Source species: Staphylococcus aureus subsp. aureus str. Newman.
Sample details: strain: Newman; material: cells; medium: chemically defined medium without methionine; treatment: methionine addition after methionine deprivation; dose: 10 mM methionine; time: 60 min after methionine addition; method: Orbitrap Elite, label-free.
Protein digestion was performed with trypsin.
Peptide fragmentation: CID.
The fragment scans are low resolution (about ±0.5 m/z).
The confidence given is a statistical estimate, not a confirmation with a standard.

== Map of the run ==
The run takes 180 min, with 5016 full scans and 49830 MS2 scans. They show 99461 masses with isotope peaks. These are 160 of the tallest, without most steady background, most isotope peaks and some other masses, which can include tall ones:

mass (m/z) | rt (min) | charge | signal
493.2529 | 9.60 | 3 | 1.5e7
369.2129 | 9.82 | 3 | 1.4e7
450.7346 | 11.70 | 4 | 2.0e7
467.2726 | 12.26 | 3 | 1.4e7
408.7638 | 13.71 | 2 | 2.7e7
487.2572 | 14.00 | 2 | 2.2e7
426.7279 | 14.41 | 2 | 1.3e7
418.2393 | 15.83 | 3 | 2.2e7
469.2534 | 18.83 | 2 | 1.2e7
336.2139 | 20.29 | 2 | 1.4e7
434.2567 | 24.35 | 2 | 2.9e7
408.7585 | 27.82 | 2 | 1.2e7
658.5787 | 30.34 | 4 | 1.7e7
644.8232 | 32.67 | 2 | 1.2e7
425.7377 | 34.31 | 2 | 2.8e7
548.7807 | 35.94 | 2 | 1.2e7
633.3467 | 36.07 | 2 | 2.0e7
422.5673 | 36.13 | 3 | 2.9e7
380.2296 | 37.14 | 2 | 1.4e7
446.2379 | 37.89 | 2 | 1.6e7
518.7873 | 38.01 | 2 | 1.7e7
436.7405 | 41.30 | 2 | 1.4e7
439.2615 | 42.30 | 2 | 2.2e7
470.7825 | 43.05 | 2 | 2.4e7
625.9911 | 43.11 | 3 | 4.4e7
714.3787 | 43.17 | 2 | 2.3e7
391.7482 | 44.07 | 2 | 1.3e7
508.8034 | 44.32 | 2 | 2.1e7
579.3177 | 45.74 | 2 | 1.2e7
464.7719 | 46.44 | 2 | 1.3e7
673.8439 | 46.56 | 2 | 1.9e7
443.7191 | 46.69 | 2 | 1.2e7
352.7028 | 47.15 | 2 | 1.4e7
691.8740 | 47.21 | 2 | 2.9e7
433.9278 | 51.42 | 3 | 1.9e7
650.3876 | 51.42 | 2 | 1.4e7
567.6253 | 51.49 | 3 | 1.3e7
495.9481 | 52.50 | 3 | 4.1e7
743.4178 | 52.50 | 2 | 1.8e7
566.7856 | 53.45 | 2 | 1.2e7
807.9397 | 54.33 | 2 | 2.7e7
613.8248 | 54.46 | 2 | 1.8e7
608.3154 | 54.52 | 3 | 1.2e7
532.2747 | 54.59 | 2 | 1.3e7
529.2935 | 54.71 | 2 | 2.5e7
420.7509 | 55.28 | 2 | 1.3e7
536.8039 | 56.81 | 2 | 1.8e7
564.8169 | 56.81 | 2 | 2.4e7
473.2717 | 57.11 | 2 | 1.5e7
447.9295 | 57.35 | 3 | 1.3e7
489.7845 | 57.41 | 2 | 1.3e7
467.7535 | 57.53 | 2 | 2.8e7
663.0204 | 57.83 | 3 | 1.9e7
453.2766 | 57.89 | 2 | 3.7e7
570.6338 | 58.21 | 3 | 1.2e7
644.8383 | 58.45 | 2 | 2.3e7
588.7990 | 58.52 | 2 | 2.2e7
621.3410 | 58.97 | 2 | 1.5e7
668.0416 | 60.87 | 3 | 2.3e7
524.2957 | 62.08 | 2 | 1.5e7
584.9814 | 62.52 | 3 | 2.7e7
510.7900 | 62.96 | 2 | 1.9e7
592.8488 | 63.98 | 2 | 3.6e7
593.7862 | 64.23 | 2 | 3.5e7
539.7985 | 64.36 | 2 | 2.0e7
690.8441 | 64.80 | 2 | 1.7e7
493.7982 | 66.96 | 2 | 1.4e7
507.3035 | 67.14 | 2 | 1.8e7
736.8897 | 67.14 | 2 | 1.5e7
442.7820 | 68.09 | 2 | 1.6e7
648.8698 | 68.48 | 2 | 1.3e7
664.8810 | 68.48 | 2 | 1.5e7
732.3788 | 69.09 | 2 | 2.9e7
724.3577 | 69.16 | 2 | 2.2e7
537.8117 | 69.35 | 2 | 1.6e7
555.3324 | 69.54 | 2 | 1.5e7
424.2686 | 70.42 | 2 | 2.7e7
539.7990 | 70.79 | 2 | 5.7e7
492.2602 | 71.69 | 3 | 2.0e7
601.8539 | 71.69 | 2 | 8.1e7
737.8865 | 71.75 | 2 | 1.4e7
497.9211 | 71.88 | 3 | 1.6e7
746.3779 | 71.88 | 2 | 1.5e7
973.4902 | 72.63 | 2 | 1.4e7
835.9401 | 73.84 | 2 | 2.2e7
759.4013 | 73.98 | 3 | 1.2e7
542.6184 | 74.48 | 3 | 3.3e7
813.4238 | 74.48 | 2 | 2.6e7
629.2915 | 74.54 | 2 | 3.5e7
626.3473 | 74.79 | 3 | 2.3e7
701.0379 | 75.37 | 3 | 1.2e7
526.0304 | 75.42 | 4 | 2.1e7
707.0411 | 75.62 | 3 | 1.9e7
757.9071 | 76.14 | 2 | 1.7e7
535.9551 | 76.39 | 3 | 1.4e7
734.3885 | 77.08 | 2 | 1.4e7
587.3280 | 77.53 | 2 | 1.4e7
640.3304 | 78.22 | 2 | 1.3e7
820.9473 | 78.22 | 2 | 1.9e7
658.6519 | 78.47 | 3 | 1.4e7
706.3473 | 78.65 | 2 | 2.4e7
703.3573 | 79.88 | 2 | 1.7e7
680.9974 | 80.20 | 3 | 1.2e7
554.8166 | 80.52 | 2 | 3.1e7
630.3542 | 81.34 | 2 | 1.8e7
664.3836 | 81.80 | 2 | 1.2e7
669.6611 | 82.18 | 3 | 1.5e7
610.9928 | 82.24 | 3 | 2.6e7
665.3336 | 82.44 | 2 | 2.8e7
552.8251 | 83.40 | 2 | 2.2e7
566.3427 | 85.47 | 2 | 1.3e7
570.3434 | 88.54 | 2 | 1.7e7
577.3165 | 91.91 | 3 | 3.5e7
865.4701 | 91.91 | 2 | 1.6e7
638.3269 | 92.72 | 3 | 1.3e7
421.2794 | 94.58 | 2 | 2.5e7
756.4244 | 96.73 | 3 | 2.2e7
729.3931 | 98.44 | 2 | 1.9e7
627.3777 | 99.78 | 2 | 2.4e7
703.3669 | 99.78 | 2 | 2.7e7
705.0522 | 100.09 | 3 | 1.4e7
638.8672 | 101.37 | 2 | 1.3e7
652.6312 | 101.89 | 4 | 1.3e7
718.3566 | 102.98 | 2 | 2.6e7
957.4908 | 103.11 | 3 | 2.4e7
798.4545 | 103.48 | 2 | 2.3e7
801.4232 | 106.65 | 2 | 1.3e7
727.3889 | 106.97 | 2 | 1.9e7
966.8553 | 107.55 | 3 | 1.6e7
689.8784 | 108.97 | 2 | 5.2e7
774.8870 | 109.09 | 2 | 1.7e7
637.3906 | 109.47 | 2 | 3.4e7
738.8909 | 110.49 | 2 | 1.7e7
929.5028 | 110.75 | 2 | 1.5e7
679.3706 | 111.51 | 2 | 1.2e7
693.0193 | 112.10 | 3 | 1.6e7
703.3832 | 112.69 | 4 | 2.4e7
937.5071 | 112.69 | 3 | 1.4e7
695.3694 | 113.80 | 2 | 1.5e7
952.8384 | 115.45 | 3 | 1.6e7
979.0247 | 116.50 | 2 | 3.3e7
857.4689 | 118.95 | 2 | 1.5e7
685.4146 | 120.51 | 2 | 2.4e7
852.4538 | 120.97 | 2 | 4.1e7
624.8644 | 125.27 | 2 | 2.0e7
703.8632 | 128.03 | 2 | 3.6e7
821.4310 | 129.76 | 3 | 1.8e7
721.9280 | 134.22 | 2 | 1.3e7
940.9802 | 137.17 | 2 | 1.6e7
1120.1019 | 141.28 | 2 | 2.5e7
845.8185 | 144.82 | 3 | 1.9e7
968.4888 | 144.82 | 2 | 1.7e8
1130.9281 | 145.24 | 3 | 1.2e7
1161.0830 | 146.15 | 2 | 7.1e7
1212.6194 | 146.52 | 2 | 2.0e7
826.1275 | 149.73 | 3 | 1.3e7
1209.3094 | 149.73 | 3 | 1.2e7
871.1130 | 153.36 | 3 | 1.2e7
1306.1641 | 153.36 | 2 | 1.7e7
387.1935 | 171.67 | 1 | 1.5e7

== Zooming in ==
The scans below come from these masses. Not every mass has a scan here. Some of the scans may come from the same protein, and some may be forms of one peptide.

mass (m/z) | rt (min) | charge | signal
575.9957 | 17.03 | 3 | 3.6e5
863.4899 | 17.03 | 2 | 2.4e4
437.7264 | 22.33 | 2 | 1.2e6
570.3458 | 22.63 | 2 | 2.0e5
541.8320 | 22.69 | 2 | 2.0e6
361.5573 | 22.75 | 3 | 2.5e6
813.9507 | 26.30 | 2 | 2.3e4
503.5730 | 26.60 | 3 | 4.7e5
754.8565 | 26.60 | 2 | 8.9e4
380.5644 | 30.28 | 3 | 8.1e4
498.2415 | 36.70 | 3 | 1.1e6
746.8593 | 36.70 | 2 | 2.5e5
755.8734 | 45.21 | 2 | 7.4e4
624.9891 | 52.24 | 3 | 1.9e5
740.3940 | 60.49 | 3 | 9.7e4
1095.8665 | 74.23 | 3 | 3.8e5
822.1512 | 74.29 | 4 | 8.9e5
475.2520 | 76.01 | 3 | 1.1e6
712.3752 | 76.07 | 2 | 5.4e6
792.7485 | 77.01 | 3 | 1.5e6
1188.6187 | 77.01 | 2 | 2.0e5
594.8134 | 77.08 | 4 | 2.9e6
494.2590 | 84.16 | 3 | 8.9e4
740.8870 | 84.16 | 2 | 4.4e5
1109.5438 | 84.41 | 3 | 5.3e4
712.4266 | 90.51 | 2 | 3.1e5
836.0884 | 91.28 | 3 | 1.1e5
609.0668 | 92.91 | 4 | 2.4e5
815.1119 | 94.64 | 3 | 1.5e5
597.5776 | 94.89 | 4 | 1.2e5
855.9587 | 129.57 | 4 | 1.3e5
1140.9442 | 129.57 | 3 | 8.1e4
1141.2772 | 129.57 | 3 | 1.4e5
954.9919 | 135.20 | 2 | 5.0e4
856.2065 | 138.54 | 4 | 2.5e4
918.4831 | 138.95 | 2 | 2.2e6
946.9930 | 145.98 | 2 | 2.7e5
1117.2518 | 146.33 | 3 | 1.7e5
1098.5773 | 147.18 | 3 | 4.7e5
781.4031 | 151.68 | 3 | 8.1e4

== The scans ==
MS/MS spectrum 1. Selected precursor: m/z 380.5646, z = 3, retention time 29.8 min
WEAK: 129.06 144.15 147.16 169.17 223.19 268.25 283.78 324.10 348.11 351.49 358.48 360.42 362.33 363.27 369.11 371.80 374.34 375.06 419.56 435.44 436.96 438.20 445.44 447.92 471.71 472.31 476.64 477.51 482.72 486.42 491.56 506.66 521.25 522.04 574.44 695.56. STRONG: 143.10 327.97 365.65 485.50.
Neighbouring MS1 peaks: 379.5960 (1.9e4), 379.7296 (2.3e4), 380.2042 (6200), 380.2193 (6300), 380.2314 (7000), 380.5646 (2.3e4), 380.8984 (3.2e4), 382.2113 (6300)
Peaks accounted for: y3 = 374.34, y4 = 445.44, y8 2+ = 436.96, y9 2+ = 485.50, y9 3+ = 324.10, a1 = 143.10
Candidates:
1. (+57.02)-IPAVQEAVKK | strong
Source protein: Chaperone protein DnaK (dnaK, A6QHC3)

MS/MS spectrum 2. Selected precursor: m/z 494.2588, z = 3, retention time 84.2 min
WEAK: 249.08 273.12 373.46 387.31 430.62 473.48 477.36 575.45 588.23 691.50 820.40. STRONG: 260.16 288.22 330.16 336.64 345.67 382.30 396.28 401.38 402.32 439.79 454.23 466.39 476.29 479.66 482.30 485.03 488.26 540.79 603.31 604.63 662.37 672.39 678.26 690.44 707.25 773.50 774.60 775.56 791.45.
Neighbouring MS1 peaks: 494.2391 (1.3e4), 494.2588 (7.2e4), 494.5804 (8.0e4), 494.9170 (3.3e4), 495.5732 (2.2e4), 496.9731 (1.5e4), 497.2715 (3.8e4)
Peaks accounted for: y2 = 288.22, y3 = 401.38, y4 = 488.26, y5 = 603.31, y6 = 690.44, y6 2+ = 345.67, b2 = 273.12, b5 = 678.26, b6 = 791.45, b6 2+ = 396.28, b7 2+ = 439.79, b9 2+ = 540.79, b6-H2O 2+ = 387.31, b10-H2O 2+ = 588.23, y6 iso1 = 691.50
Candidates:
1. SK(+57.02)FEELSDSLIR | very weak
2. (+57.02)-SKFEELSDSLIR | very weak
Source protein: Chaperone protein DnaK (dnaK, A6QHC3), if the peptide is right

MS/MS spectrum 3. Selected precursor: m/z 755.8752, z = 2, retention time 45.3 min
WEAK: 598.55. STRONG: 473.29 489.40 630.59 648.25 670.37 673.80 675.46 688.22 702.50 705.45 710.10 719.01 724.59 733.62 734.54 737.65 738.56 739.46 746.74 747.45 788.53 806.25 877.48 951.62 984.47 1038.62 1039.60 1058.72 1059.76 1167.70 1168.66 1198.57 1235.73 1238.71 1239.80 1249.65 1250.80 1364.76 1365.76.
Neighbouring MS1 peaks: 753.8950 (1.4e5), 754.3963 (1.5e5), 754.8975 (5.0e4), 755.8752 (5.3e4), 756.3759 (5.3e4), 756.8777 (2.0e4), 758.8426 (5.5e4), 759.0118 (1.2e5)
Peaks accounted for: y4 = 489.40, y6 = 675.46, y7 = 788.53, y8 = 951.62, y9 = 1038.62, y10 = 1167.70, y11 = 1238.71, y12 2+ = 670.37, b4 = 473.29, b11 = 1249.65, b12 = 1364.76, b6-H2O = 705.45, precursor-H2O 2+ = 746.74, y9 iso1 = 1039.60, y10 iso1 = 1168.66, y11 iso1 = 1239.80, b11 iso1 = 1250.80, b12 iso1 = 1365.76
Candidates:
1. (+57.02)-NTAESYLGEKVDK | moderate
Source protein: Chaperone protein DnaK (dnaK, A6QHC3), if the peptide is right

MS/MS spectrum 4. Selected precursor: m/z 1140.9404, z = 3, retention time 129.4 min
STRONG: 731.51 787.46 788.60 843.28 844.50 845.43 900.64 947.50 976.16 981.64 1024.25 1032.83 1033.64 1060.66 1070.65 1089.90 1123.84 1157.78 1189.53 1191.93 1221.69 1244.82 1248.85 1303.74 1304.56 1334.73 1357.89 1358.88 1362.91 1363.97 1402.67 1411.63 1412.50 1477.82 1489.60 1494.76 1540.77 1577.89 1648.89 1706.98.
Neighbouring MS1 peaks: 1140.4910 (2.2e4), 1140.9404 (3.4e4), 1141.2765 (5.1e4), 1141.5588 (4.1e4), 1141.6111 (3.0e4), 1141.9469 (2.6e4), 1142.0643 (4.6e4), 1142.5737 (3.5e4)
Peaks accounted for: y6 = 731.51, y7 = 844.50, y8 = 981.64, y10 = 1191.93, y11 = 1248.85, y12 = 1362.91, y16 = 1706.98, y19 2+ = 1032.83, y22 2+ = 1189.53, y24 2+ = 1303.74, y26 2+ = 1411.63, y28 2+ = 1489.60, b11 = 1157.78, b13 = 1357.89, y21-H2O 2+ = 1123.84, y7 iso1 = 845.43, b13 iso1 = 1358.88, y12 iso1 = 1363.97
Candidates:
1. KDLSGVSQTQISLPFISAGENGPLHLEVNLTR | strong
Source protein: Chaperone protein DnaK (dnaK, A6QHC3)

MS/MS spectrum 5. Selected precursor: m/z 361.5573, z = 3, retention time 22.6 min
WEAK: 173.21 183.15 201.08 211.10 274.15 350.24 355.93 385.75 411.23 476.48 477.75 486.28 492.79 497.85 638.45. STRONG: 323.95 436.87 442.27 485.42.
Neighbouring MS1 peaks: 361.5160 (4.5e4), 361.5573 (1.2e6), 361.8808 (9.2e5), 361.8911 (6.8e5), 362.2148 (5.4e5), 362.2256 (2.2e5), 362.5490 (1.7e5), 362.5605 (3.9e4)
Against scan 1, this peptide measures about 57.02 Da lighter. Recurring here: scan 1's y8 2+, y9 2+ and y9 3+.
Peaks accounted for: y8 2+ = 436.87, y9 2+ = 485.42, y9 3+ = 323.95, b2 = 211.10, y9-H2O 2+ = 476.48
Candidates:
1. IPAVQEAVKK | strong
Source protein: Chaperone protein DnaK (dnaK, A6QHC3)

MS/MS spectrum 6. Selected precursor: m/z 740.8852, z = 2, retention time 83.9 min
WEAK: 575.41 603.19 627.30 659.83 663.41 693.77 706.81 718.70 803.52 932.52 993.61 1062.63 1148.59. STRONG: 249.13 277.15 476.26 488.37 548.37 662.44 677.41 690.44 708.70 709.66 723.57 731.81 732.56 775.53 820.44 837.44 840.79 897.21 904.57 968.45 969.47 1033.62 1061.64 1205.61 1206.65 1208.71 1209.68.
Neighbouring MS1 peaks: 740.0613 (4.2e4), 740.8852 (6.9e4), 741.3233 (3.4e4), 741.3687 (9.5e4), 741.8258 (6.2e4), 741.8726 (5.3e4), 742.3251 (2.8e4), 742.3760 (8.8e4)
Peaks accounted for: y4 = 488.37, y5 = 603.19, y6 = 690.44, y7 = 803.52, y8 = 932.52, y9 = 1061.64, y10 = 1208.71, b8 = 993.61, y11-H2O 2+ = 659.83, precursor-H2O 2+ = 731.81, y10 iso1 = 1209.68
Candidates:
1. (+57.02)-SKFEELSDSLIR | weak
2. SK(+57.02)FEELSDSLIR | very weak
Source protein: Chaperone protein DnaK (dnaK, A6QHC3), if the peptide is right

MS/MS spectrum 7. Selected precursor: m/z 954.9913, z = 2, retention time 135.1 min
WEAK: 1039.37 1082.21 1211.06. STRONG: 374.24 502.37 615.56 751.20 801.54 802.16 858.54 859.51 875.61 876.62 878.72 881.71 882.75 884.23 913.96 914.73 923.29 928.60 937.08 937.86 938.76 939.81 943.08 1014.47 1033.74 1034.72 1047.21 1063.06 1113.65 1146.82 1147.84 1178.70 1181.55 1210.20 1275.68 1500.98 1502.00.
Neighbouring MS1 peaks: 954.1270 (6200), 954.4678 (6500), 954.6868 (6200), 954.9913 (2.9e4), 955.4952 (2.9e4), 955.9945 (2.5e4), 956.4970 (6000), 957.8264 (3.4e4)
Peaks accounted for: y3 = 374.24, y4 = 502.37, y5 = 615.56, y7 = 875.61, y9 = 1033.74, y10 = 1146.82, y13 = 1500.98, y13 2+ = 751.20, y14 2+ = 801.54, b7 = 876.62, b10 = 1181.55, b7-H2O = 858.54, y10 iso1 = 1147.84, y13 iso1 = 1502.00
Candidates:
1. (+57.02)-SYTPQEISAM(+15.99)ILQNLK | moderate
Source protein: Chaperone protein DnaK (dnaK, A6QHC3), if the peptide is right

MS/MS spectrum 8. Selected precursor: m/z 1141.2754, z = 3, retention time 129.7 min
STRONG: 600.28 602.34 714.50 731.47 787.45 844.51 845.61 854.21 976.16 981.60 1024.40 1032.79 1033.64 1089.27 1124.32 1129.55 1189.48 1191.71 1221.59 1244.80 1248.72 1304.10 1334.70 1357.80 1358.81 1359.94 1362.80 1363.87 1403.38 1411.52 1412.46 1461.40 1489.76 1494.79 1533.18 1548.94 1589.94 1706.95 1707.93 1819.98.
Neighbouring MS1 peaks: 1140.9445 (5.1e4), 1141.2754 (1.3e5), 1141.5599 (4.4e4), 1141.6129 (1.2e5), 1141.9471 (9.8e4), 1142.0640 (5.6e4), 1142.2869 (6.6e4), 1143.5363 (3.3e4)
Compared with scan 4, this peptide measures about 1.01 Da heavier. The peaks in common include scan 4's y6, y7, y8, y10, y11, y19 2+, y24 2+ and y28 2+.
Peaks accounted for: y5 = 602.34, y6 = 731.47, y7 = 844.51, y8 = 981.60, y10 = 1191.71, y11 = 1248.72, y19 2+ = 1032.79, y24 2+ = 1304.10, y27 2+ = 1461.40, y28 2+ = 1489.76, y29 2+ = 1533.18, y30 2+ = 1589.94, b6 = 600.28, b13 = 1357.80, b24 2+ = 1221.59, y6-NH3 = 714.50, y21-H2O 2+ = 1124.32, a8 or y22-H2O 3+ = 787.45, b12 or y23-H2O 2+ = 1244.80, y7 iso1 = 845.61, b13 iso1 = 1358.81
Candidates:
1. KDLSGVSQTQISLPFISAGEN(+0.98)GPLHLEVNLTR | moderate
2. KDLSGVSQTQISLPFISAGENGPLHLEVNLTR at M+1 | very weak
3. KDLSGVSQTQ(+0.98)ISLPFISAGENGPLHLEVNLTR | very weak
Source protein: Chaperone protein DnaK (dnaK, A6QHC3)

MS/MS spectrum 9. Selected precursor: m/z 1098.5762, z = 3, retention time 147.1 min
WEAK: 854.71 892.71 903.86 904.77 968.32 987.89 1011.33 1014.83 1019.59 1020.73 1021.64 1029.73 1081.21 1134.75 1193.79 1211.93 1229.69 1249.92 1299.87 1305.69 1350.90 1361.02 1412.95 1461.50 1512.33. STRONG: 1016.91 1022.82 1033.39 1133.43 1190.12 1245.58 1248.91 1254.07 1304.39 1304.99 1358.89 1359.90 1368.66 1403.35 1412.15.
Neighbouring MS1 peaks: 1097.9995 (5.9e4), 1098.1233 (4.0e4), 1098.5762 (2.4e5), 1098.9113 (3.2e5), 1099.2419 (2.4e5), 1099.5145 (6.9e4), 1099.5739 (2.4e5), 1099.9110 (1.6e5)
Peaks accounted for: y11 = 1248.91, y16 2+ = 854.71, y19 2+ = 1033.39, y21 2+ = 1133.43, y22 2+ = 1190.12, y23 2+ = 1254.07, y24 2+ = 1304.39, y25 2+ = 1368.66, y26 2+ = 1412.15, y27 2+ = 1461.50, y29 3+ = 1022.82, b10 = 1029.73, b12 = 1229.69, b12-H2O = 1211.93, b18-H2O 2+ = 892.71, b20-H2O 2+ = 1014.83, y11 iso1 = 1249.92
Candidates:
1. DLSGVSQTQISLPFISAGEN(+0.98)GPLHLEVNLTR | moderate
2. DLSGVSQTQISLPFISAGENGPLHLEVN(+0.98)LTR | very weak
Source protein: Chaperone protein DnaK (dnaK, A6QHC3)

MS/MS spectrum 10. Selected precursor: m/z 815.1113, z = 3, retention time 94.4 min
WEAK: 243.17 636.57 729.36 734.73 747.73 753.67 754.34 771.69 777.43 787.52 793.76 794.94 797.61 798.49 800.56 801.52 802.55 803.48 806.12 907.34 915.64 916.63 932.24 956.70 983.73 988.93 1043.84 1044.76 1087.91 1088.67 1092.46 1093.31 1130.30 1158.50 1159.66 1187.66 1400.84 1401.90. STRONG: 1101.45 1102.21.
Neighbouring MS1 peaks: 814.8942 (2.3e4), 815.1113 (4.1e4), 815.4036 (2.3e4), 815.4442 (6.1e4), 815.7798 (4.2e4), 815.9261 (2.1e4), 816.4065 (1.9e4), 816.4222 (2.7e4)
Peaks accounted for: y8 = 801.52, y9 = 915.64, y11 = 1158.50, y17 2+ = 932.24, y18 2+ = 988.93, y20 2+ = 1101.45, y20 3+ = 734.73, y8 iso1 = 802.55, y9 iso1 = 916.63, y11 iso1 = 1159.66
Candidates:
1. (+57.02)-GKPQIEVTFDIDKNGIVNVTAK | very weak
2. GK(+57.02)PQIEVTFDIDKNGIVNVTAK | very weak
Source protein: Chaperone protein DnaK (dnaK, A6QHC3), if the peptide is right

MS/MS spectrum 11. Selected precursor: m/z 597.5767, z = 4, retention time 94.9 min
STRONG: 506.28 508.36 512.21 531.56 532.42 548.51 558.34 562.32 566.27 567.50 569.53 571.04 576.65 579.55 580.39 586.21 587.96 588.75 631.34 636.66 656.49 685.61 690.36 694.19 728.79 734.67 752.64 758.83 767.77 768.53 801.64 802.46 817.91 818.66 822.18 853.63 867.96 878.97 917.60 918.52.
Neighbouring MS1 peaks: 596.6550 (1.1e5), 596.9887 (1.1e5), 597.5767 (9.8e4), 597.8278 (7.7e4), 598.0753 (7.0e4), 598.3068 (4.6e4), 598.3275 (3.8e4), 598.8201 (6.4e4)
Peaks accounted for: y5 = 532.42, y6 = 631.34, y8 = 801.64, y15 2+ = 818.66, y16 2+ = 867.96, b7 = 752.64, b8 = 853.63, b10 2+ = 558.34, b16 2+ = 878.97
Candidates:
1. GKPQIEVTFDIDKN(+0.98)GIVNVTAK | strong
Source protein: Chaperone protein DnaK (dnaK, A6QHC3)

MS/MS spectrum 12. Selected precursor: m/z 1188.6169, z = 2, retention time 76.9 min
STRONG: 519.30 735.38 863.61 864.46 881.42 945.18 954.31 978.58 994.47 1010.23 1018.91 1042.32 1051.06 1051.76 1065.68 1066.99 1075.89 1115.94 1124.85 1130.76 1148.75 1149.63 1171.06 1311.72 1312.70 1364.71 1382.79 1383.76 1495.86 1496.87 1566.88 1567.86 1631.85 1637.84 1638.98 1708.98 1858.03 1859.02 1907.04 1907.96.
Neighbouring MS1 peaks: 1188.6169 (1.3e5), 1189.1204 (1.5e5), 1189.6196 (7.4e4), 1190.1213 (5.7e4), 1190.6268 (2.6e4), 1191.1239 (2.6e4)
Peaks accounted for: y4 = 519.30, y6 = 735.38, y7 = 863.61, y8 = 978.58, y10 = 1148.75, y11 = 1311.72, y12 = 1382.79, y13 = 1495.86, y14 = 1566.88, y15 = 1637.84, y16 = 1708.98, y18 = 1907.04, y18 2+ = 954.31, y19 2+ = 1018.91, y20 2+ = 1075.89, b9 = 881.42, b10 = 994.47, b11 = 1065.68, b18 = 1858.03, b20 2+ = 1051.06, b21 2+ = 1115.94, y12-H2O = 1364.71, y18-H2O 2+ = 945.18, y10 iso1 = 1149.63, y11 iso1 = 1312.70, y12 iso1 = 1383.76, y14 iso1 = 1567.86, y15 iso1 = 1638.98, b18 iso1 = 1859.02, y18 iso1 = 1907.96
Candidates:
1. IINEPTAAALAYGLDKTDKDEK | very strong
Source protein: Chaperone protein DnaK (dnaK, A6QHC3)

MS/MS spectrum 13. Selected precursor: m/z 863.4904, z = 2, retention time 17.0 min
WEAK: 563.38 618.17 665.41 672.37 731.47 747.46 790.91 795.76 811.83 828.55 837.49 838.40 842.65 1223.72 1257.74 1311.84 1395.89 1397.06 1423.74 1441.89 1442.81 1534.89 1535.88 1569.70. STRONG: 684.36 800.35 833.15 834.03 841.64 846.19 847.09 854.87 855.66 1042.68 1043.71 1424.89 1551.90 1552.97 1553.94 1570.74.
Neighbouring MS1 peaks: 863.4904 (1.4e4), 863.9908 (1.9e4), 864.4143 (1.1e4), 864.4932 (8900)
Peaks accounted for: y9 = 1042.68, y11 = 1257.74, y13 = 1441.89, b6 = 684.36, b11 = 1223.72, b14 = 1551.90, y13-NH3 = 1424.89, b14-NH3 = 1534.89, a13 = 1395.89, precursor-H2O 2+ = 854.87, y9 iso1 = 1043.71, y13 iso1 = 1442.81, b14-NH3 iso1 = 1535.88
Candidates:
1. RQAITNPNTVQSIKR | very strong
Source protein: Chaperone protein DnaK (dnaK, A6QHC3)

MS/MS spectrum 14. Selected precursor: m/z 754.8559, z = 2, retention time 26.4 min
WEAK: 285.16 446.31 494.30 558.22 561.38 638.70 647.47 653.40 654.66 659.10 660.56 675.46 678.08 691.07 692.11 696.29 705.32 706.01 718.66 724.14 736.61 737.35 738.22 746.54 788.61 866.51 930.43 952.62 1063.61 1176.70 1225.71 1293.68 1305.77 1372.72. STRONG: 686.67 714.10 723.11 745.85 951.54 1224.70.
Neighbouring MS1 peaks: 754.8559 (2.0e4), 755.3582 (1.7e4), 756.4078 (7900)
Peaks accounted for: y4 = 446.31, y5 = 561.38, y6 = 660.56, y7 = 788.61, y8 = 951.54, y11 = 1224.70, y12 2+ = 686.67, b2 = 285.16, b5 = 558.22, b9 = 1063.61, b10 = 1176.70, b11 = 1305.77, b8-H2O = 930.43, precursor-H2O 2+ = 745.85, y8 iso1 = 952.62, y11 iso1 = 1225.71
Candidates:
1. HM(+15.99)GTDYKVDIEGK | very strong
Source protein: Chaperone protein DnaK (dnaK, A6QHC3)

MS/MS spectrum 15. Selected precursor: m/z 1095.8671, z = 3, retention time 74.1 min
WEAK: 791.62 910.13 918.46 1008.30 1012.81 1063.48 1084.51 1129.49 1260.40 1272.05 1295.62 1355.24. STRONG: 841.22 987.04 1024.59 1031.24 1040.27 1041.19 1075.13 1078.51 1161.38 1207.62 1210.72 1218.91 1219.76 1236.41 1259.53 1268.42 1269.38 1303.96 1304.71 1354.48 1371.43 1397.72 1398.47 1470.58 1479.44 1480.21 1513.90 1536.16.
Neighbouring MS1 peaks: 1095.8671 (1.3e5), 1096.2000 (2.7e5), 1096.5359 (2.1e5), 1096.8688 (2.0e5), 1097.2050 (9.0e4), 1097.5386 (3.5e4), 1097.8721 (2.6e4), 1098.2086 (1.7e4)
Peaks accounted for: y8 = 918.46, y14 2+ = 791.62, y15 2+ = 841.22, y19 2+ = 1040.27, y21 2+ = 1161.38, y22 2+ = 1218.91, y23 2+ = 1268.42, y24 2+ = 1303.96, y25 2+ = 1354.48, y26 2+ = 1397.72, y27 2+ = 1479.44, y28 2+ = 1536.16, b11 = 1207.62, y19-H2O 2+ = 1031.24
Candidates:
1. SQIYSTAVDNQPSVDVHVLQGERPM(+15.99)AADNK | strong
Source protein: Chaperone protein DnaK (dnaK, A6QHC3)

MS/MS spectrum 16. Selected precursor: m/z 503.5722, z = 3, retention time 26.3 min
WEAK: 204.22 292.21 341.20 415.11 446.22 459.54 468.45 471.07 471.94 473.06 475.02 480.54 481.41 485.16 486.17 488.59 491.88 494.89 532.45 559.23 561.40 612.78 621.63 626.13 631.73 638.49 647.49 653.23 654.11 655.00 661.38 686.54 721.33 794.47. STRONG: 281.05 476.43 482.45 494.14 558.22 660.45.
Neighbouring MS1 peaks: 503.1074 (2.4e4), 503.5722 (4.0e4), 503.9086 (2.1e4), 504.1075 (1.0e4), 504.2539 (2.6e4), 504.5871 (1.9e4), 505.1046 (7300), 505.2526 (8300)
The same neutral mass as scan 14, at another charge and at about the same time. Recurring here: scan 14's b5, y5, y6 and y12 2+.
Peaks accounted for: y2 = 204.22, y5 = 561.40, y5 2+ = 281.05, y6 = 660.45, y8 2+ = 476.43, y12 2+ = 686.54, b5 = 558.22, b6 = 721.33, b9 2+ = 532.45, b5 iso1 = 559.23, y6 iso1 = 661.38
Candidates:
1. HM(+15.99)GTDYKVDIEGK | very strong
Source protein: Chaperone protein DnaK (dnaK, A6QHC3)

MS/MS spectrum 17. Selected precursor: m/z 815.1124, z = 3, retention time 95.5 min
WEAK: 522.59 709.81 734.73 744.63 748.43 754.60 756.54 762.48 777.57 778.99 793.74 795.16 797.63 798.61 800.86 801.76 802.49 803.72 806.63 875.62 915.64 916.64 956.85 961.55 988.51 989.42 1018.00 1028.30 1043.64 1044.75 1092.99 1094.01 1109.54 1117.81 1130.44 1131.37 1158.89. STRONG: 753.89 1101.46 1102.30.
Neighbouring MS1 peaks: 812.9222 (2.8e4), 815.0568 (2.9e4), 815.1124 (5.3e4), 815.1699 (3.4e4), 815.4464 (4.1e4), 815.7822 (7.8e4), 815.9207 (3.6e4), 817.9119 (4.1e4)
Peaks accounted for: y7 = 744.63, y9 = 915.64, y11 = 1158.89, y20 2+ = 1101.46, y20 3+ = 734.73, b17 2+ = 956.85, y9 iso1 = 916.64
Candidates:
1. (+57.02)-GKPQIEVTFDIDKNGIVNVTAK | very weak
2. GK(+57.02)PQIEVTFDIDKNGIVNVTAK | very weak
Source protein: Chaperone protein DnaK (dnaK, A6QHC3), if the peptide is right

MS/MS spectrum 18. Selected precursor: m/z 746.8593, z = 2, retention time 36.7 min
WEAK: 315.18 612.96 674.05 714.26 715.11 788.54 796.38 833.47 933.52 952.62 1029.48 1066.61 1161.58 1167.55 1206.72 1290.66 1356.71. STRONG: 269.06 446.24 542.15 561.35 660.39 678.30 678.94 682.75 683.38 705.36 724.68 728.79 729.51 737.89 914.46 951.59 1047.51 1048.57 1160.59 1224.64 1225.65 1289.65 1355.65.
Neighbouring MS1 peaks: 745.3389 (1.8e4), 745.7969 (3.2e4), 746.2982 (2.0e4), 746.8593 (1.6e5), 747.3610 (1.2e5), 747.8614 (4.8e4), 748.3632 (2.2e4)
Relative to scan 16, the neutral mass is about 15.99 Da lighter. Shared peaks include scan 16's y5 and y6. Shifted by that mass, divided by the ion's charge: scan 16's b5 to 542.15, b6 to 705.36, y12 2+ to 678.30.
Peaks accounted for: y4 = 446.24, y5 = 561.35, y6 = 660.39, y7 = 788.54, y8 = 951.59, y9 = 1066.61, y10 = 1167.55, y11 = 1224.64, y11 2+ = 612.96, y12 = 1355.65, y12 2+ = 678.30, b2 = 269.06, b5 = 542.15, b6 = 705.36, b7 = 833.47, b9 = 1047.51, b10 = 1160.59, b11 = 1289.65, b12 2+ = 674.05, y3-H2O = 315.18, y8-H2O = 933.52, y11-H2O = 1206.72, b8-H2O = 914.46, b9-H2O = 1029.48, precursor-H2O 2+ = 737.89, y8 iso1 = 952.62, b10 iso1 = 1161.58, y11 iso1 = 1225.65, b11 iso1 = 1290.66, y12 iso1 = 1356.71
Candidates:
1. HMGTDYKVDIEGK | very strong
Source protein: Chaperone protein DnaK (dnaK, A6QHC3)

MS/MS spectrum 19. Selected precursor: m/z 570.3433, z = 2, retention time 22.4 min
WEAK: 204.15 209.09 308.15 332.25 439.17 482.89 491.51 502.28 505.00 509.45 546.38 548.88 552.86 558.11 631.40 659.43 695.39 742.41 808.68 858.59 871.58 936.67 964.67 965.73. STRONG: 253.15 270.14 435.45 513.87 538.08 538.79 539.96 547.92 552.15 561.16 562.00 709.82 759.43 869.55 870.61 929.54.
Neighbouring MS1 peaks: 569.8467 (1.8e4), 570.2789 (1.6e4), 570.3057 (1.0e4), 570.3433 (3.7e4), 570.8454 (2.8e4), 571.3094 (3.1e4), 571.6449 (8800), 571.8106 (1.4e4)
Peaks accounted for: no assignments
Candidates: unidentified

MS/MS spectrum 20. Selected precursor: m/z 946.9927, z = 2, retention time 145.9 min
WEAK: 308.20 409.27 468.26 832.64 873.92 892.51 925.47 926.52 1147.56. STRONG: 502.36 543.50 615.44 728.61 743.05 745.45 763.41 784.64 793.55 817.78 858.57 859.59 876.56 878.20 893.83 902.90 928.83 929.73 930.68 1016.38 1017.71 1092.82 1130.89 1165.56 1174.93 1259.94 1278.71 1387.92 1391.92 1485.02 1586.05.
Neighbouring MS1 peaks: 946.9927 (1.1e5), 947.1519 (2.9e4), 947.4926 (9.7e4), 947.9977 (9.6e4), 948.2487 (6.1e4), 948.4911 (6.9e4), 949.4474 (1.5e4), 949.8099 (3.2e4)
Peaks accounted for: y4 = 502.36, y5 = 615.44, y6 = 728.61, y8 = 930.68, y9 = 1017.71, y10 = 1130.89, y11 = 1259.94, y12 = 1387.92, y13 = 1485.02, y13 2+ = 743.05, y14 = 1586.05, y14 2+ = 793.55, b2 = 308.20, b3 = 409.27, b6 = 763.41, b7 = 876.56, b10 = 1165.56, b11 = 1278.71, b12 = 1391.92, y14-H2O 2+ = 784.64, b6-H2O = 745.45, b7-H2O = 858.57, b10-H2O = 1147.56, y7 or b7-NH3 = 859.59
Candidates:
1. (+57.02)-SYTPQEISAMILQNLK | weak
Source protein: Chaperone protein DnaK (dnaK, A6QHC3), if the peptide is right

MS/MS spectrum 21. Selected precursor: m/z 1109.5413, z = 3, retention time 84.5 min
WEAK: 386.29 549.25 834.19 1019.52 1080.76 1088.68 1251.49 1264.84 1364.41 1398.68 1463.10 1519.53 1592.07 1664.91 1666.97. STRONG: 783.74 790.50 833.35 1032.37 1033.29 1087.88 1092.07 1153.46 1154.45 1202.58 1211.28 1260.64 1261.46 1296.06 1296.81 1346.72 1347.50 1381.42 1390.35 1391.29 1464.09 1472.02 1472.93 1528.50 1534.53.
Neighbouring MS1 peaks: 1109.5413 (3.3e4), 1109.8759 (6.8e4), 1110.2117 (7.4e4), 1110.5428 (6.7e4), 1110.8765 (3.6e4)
Peaks accounted for: y14 2+ = 783.74, y15 = 1664.91, y15 2+ = 833.35, y19 2+ = 1032.37, y21 2+ = 1153.46, y24 2+ = 1296.06, y29 2+ = 1592.07, b3 = 386.29, b4 = 549.25, b11 = 1264.84, b7-H2O = 790.50
Candidates:
1. (+57.02)-SQIYSTAVDNQPSVDVHVLQGERPMAADNK | very weak
Source protein: Chaperone protein DnaK (dnaK, A6QHC3), if the peptide is right

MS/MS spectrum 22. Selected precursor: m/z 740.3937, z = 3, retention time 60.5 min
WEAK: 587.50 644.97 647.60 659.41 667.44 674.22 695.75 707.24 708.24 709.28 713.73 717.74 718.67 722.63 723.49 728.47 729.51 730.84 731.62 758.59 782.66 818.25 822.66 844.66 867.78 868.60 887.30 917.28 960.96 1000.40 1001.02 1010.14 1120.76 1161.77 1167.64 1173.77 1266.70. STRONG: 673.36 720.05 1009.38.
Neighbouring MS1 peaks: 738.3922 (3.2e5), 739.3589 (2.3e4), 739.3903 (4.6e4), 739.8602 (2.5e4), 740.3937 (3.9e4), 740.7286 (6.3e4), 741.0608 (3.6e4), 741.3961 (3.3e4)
Peaks accounted for: y6 = 659.41, y11 2+ = 587.50, y12 2+ = 644.97, y14 2+ = 782.66, y15 2+ = 818.25, y16 2+ = 867.78, y17 2+ = 917.28, y19 2+ = 1009.38, y19 3+ = 673.36, b14 2+ = 731.62
Candidates:
1. TTPSVVAFKN(+0.98)GETQVGEVAKR | strong
Source protein: Chaperone protein DnaK (dnaK, A6QHC3)

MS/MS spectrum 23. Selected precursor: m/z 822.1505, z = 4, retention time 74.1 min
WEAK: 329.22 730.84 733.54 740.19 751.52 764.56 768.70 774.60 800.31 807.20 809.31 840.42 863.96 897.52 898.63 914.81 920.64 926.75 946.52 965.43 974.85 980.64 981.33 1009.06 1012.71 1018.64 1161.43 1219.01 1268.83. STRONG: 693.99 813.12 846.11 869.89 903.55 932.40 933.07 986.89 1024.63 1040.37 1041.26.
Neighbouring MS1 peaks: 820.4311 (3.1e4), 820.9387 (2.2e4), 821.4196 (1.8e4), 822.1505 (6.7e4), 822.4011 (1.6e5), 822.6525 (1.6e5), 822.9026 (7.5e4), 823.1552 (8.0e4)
Peaks accounted for: y19 2+ = 1040.37, y19 3+ = 693.99, y21 3+ = 774.60, y22 3+ = 813.12, y23 3+ = 846.11, y24 3+ = 869.89, y25 3+ = 903.55, y26 3+ = 932.40, y27 3+ = 986.89, y28 3+ = 1024.63, b3 = 329.22, b7 = 751.52, b9 = 965.43, y22-NH3 3+ or y22-H2O 3+ = 807.20
Candidates:
1. SQIYSTAVDNQPSVDVHVLQGERPM(+15.99)AADNK | strong
Source protein: Chaperone protein DnaK (dnaK, A6QHC3)

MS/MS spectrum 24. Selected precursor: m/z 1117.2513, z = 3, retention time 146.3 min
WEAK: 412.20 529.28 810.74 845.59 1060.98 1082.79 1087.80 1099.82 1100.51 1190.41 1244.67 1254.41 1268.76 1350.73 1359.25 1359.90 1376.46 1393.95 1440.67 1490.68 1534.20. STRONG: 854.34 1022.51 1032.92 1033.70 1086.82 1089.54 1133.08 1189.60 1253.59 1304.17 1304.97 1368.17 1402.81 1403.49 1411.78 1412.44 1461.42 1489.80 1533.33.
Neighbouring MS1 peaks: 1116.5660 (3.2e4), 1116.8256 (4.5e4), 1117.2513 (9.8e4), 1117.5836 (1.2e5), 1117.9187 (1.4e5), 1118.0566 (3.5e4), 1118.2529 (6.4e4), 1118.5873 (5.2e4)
Peaks accounted for: y15 2+ = 810.74, y16 2+ = 854.34, y19 2+ = 1032.92, y20 2+ = 1089.54, y21 2+ = 1133.08, y22 2+ = 1189.60, y24 2+ = 1304.17, y25 2+ = 1368.17, y29 3+ = 1022.51, b5 = 529.28, b4-H2O = 412.20, b12-H2O = 1268.76, b24 2+ or y23 2+ = 1253.59
Candidates:
1. (+57.02)-DLSGVSQTQISLPFISAGENGPLHLEVNLTR | very weak
Source protein: Chaperone protein DnaK (dnaK, A6QHC3), if the peptide is right

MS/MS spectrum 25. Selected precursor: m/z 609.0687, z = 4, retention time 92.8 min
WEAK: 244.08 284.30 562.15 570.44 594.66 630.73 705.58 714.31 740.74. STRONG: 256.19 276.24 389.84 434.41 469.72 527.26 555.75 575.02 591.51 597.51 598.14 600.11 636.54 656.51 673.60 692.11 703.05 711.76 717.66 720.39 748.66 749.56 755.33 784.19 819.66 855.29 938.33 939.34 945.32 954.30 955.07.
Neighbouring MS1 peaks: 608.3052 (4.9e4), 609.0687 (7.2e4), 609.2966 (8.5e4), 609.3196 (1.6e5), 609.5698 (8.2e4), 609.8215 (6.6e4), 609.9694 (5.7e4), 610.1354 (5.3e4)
Peaks accounted for: y2 = 276.24, y10 2+ = 575.02, y11 2+ = 656.51, y12 2+ = 692.11, y13 2+ = 748.66, y14 2+ = 784.19, y15 2+ = 819.66, y16 2+ = 855.29, y16 3+ = 570.44, y18 2+ = 954.30, y18 3+ = 636.54, y20 3+ = 717.66, y21 3+ = 755.33, b2 = 284.30, b4 = 527.26, b9 = 938.33, b11 2+ = 562.15, b20 3+ = 720.39, a2 = 256.19, b9 iso1 = 939.34
Candidates:
1. (+57.02)-IINEPTAAALAYGLDKTDKDEK | weak
2. IINE(+57.02)PTAAALAYGLDKTDKDEK | very weak
Source protein: Chaperone protein DnaK (dnaK, A6QHC3), if the peptide is right

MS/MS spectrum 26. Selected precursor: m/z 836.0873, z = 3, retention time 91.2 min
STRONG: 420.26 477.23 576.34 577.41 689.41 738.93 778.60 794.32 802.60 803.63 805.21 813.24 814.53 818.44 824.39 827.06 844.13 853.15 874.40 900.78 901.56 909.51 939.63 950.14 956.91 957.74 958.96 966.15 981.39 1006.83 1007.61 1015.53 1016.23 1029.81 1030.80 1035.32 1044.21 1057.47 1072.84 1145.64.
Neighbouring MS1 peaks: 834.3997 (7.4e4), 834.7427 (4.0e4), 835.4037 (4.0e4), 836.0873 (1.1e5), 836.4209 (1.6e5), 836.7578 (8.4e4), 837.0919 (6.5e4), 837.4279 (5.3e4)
Peaks accounted for: y4 = 420.26, y5 = 477.23, y6 = 576.34, y7 = 689.41, y8 = 802.60, y9 = 901.56, y11 = 1145.64, b14 2+ = 738.93, b16 2+ = 853.15, b17 2+ = 909.51, b18 2+ = 966.15, b19 2+ = 1015.53, b20 2+ = 1044.21, b21 2+ = 1072.84, y19-H2O 2+ = 950.14, b15-H2O 2+ = 794.32, b16-H2O 2+ = 844.13, y6 iso1 = 577.41
Candidates:
1. QAM(+15.99)KDAGLTNSDIDEVILVGGSTR | strong
Source protein: Chaperone protein DnaK (dnaK, A6QHC3)

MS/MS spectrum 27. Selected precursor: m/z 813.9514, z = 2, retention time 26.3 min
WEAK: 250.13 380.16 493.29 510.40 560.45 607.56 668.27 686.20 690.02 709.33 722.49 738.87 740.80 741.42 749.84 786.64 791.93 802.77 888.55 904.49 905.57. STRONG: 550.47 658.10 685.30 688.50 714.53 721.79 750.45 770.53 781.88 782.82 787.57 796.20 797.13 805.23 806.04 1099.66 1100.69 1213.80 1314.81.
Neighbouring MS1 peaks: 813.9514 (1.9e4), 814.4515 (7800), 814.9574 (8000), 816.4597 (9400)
Peaks accounted for: y4 = 560.45, y5 = 688.50, y6 = 787.57, y7 = 888.55, y9 = 1099.66, y9 2+ = 550.47, y10 = 1213.80, y11 = 1314.81, y11 2+ = 658.10, y12 2+ = 714.53, y6-NH3 = 770.53, b5-H2O = 510.40, b7-NH3 = 722.49, precursor-H2O 2+ = 805.23, y9 iso1 = 1100.69
Candidates:
1. QAITNPNTVQSIK(+57.02)R | moderate
Source protein: Chaperone protein DnaK (dnaK, A6QHC3), if the peptide is right

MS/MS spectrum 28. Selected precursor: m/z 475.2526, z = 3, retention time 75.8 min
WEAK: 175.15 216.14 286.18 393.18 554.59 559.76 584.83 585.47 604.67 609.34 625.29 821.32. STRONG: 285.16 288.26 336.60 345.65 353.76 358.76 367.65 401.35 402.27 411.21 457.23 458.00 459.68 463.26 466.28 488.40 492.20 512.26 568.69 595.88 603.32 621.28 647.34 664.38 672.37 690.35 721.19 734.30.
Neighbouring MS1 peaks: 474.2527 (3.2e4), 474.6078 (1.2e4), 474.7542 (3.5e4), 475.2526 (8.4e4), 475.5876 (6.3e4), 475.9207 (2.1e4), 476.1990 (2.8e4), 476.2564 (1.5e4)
Peaks accounted for: y1 = 175.15, y2 = 288.26, y3 = 401.35, y4 = 488.40, y5 = 603.32, y6 = 690.35, y6 2+ = 345.65, y10 2+ = 604.67, b2 = 216.14, b4 = 492.20, b5 = 621.28, b6 = 734.30, b6 2+ = 367.65, b7 = 821.32, b7 2+ = 411.21, b9 2+ = 512.26, b10 2+ = 568.69, b11 2+ = 625.29, y5-H2O = 585.47, y6-H2O = 672.37, y7-H2O 2+ = 393.18, y10-H2O 2+ = 595.88, b6-H2O 2+ = 358.76, b8-H2O 2+ = 459.68, b10-H2O 2+ = 559.76
Candidates:
1. SKFEELSDSLIR | very strong
Source protein: Chaperone protein DnaK (dnaK, A6QHC3)

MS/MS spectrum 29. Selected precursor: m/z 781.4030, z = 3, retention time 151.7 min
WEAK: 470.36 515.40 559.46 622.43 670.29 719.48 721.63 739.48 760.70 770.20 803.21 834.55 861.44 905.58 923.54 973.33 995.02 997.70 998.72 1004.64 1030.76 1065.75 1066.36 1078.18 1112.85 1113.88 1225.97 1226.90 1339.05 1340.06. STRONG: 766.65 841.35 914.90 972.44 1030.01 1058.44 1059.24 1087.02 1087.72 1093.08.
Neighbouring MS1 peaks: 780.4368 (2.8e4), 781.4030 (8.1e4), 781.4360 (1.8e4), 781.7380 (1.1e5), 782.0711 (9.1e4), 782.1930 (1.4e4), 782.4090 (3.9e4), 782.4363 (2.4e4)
Peaks accounted for: y5 = 622.43, y6 = 721.63, y7 = 834.55, y8 = 997.70, y9 = 1112.85, y10 = 1225.97, y11 = 1339.05, y11 2+ = 670.29, y14 2+ = 841.35, y15 2+ = 914.90, y16 2+ = 972.44, y17 2+ = 1030.01, y18 2+ = 1058.44, y19 2+ = 1087.02, b5 = 515.40, b8 = 905.58, b9 = 1004.64, b10 2+ = 559.46, y9 iso1 = 1113.88, y10 iso1 = 1226.90, y11 iso1 = 1340.06
Candidates:
1. (+57.02)-LGGDDFDQVIIDYLVAEFKK | moderate
Source protein: Chaperone protein DnaK (dnaK, A6QHC3), if the peptide is right

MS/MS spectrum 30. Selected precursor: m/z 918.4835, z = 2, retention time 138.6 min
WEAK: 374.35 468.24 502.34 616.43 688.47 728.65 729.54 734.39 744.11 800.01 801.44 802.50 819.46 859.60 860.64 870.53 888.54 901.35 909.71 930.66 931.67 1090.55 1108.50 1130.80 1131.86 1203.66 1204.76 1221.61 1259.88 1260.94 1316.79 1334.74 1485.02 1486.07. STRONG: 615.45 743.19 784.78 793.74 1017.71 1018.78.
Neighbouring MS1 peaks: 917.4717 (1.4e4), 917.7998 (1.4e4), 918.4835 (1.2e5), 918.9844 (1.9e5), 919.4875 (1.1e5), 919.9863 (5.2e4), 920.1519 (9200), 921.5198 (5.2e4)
Peaks accounted for: y3 = 374.35, y4 = 502.34, y5 = 615.45, y6 = 728.65, y7 = 859.60, y8 = 930.66, y9 = 1017.71, y10 = 1130.80, y11 = 1259.88, y13 = 1485.02, y13 2+ = 743.19, y14 2+ = 793.74, b7 = 819.46, b10 = 1108.50, b11 = 1221.61, b12 = 1334.74, y14-H2O 2+ = 784.78, b6-H2O = 688.47, b7-H2O = 801.44, b8-H2O = 888.54, b10-H2O = 1090.55, b11-H2O = 1203.66, b11-NH3 = 1204.76, b12-H2O = 1316.79, precursor-H2O 2+ = 909.71, y5 iso1 = 616.43, y6 iso1 = 729.54, y7 iso1 = 860.64, y8 iso1 = 931.67, y9 iso1 = 1018.78, y10 iso1 = 1131.86, y11 iso1 = 1260.94, y13 iso1 = 1486.07
Candidates:
1. SYTPQEISAMILQNLK | very strong
Source protein: Chaperone protein DnaK (dnaK, A6QHC3)

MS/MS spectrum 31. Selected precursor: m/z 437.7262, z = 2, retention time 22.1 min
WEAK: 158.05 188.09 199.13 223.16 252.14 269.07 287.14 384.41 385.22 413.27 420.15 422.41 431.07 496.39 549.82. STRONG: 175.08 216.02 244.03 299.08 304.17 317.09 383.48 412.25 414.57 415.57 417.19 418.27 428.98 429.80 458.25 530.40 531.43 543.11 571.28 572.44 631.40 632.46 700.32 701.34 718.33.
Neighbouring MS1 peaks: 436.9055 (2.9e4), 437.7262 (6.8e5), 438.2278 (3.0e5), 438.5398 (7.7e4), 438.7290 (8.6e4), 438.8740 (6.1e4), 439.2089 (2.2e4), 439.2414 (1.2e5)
Peaks accounted for: no assignments
Candidates: unidentified

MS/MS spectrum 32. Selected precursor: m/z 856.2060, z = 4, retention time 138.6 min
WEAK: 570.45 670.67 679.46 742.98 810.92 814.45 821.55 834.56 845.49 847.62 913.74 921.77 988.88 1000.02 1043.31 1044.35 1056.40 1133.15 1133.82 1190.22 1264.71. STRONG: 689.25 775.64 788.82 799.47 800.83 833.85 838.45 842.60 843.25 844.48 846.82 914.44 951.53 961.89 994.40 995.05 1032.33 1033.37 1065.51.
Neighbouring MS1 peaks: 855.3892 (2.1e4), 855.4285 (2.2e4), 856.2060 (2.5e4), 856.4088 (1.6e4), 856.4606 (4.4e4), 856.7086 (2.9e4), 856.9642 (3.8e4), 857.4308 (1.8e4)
Peaks accounted for: y14 2+ = 775.64, y15 2+ = 810.92, y19 2+ = 1033.37, y19 3+ = 689.25, y21 2+ = 1133.15, b10 = 1044.35, b13 2+ = 679.46
Candidates:
1. KDLSGVSQTQISLPFISAGEN(+0.98)GPLHLEVNLTR | weak
2. KDLSGVSQTQISLPFISAGENGPLHLEVN(+0.98)LTR | very weak
Source protein: Chaperone protein DnaK (dnaK, A6QHC3), if the peptide is right

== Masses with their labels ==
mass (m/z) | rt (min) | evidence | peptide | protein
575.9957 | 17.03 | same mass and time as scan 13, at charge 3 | RQAITNPNTVQSIKR | dnaK
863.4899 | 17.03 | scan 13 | RQAITNPNTVQSIKR | dnaK
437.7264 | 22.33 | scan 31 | unknown | -
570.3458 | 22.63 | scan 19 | unknown | -
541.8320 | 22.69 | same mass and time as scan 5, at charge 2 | IPAVQEAVKK | dnaK
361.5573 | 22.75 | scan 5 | IPAVQEAVKK | dnaK
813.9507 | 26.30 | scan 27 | QAITNPNTVQSIK(+57.02)R (uncertain) | dnaK, if the peptide is right
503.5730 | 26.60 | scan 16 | HM(+15.99)GTDYKVDIEGK | dnaK
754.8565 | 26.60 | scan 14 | HM(+15.99)GTDYKVDIEGK | dnaK
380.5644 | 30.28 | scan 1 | (+57.02)-IPAVQEAVKK | dnaK
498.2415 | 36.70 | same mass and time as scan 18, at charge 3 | HMGTDYKVDIEGK | dnaK
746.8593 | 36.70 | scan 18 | HMGTDYKVDIEGK | dnaK
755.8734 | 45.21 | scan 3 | (+57.02)-NTAESYLGEKVDK (uncertain) | dnaK, if the peptide is right
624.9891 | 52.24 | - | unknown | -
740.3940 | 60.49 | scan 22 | TTPSVVAFKN(+0.98)GETQVGEVAKR | dnaK
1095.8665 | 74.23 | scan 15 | SQIYSTAVDNQPSVDVHVLQGERPM(+15.99)AADNK | dnaK
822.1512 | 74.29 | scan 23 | SQIYSTAVDNQPSVDVHVLQGERPM(+15.99)AADNK | dnaK
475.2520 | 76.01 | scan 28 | SKFEELSDSLIR | dnaK
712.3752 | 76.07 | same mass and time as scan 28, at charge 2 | SKFEELSDSLIR | dnaK
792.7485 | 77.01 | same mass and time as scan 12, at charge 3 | IINEPTAAALAYGLDKTDKDEK | dnaK
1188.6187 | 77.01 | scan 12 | IINEPTAAALAYGLDKTDKDEK | dnaK
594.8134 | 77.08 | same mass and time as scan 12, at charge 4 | IINEPTAAALAYGLDKTDKDEK | dnaK
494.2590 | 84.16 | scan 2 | SK(+57.02)FEELSDSLIR (only a guess) | dnaK, if the peptide is right
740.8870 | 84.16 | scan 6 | (+57.02)-SKFEELSDSLIR (uncertain) | dnaK, if the peptide is right
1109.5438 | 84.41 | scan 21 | (+57.02)-SQIYSTAVDNQPSVDVHVLQGERPMAADNK (only a guess) | dnaK, if the peptide is right
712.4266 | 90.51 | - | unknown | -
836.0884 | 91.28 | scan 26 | QAM(+15.99)KDAGLTNSDIDEVILVGGSTR | dnaK
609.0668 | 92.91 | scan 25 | (+57.02)-IINEPTAAALAYGLDKTDKDEK (uncertain) | dnaK, if the peptide is right
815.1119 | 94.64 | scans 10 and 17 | (+57.02)-GKPQIEVTFDIDKNGIVNVTAK (only a guess) | dnaK, if the peptide is right
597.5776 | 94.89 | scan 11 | GKPQIEVTFDIDKN(+0.98)GIVNVTAK | dnaK
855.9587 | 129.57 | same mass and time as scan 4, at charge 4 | KDLSGVSQTQISLPFISAGENGPLHLEVNLTR | dnaK
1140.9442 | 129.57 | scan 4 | KDLSGVSQTQISLPFISAGENGPLHLEVNLTR | dnaK
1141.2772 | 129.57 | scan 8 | KDLSGVSQTQISLPFISAGEN(+0.98)GPLHLEVNLTR (modification uncertain) | dnaK
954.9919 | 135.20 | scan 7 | (+57.02)-SYTPQEISAM(+15.99)ILQNLK (uncertain) | dnaK, if the peptide is right
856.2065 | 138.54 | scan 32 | KDLSGVSQTQISLPFISAGEN(+0.98)GPLHLEVNLTR (only a guess) | dnaK, if the peptide is right
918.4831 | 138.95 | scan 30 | SYTPQEISAMILQNLK | dnaK
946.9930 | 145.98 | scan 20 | (+57.02)-SYTPQEISAMILQNLK (uncertain) | dnaK, if the peptide is right
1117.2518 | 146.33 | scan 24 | (+57.02)-DLSGVSQTQISLPFISAGENGPLHLEVNLTR (only a guess) | dnaK, if the peptide is right
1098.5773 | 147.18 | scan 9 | DLSGVSQTQISLPFISAGEN(+0.98)GPLHLEVNLTR (site uncertain) | dnaK
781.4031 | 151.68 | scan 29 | (+57.02)-LGGDDFDQVIIDYLVAEFKK (uncertain) | dnaK, if the peptide is right

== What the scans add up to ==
- Scans 1, 4, 5, 8, 9, 11, 12, 13, 14, 15, 16, 18, 22, 23, 26, 28 and 30: 12 peptides of Chaperone protein DnaK (dnaK, A6QHC3). These scans cover residues 35-98, 142-163, 241-284, 292-325, 393-422 and 438-459 of its 610 residues. Scans 2, 3, 6, 7, 10, 17, 20, 21, 24, 25, 27, 29 and 32 may belong here too.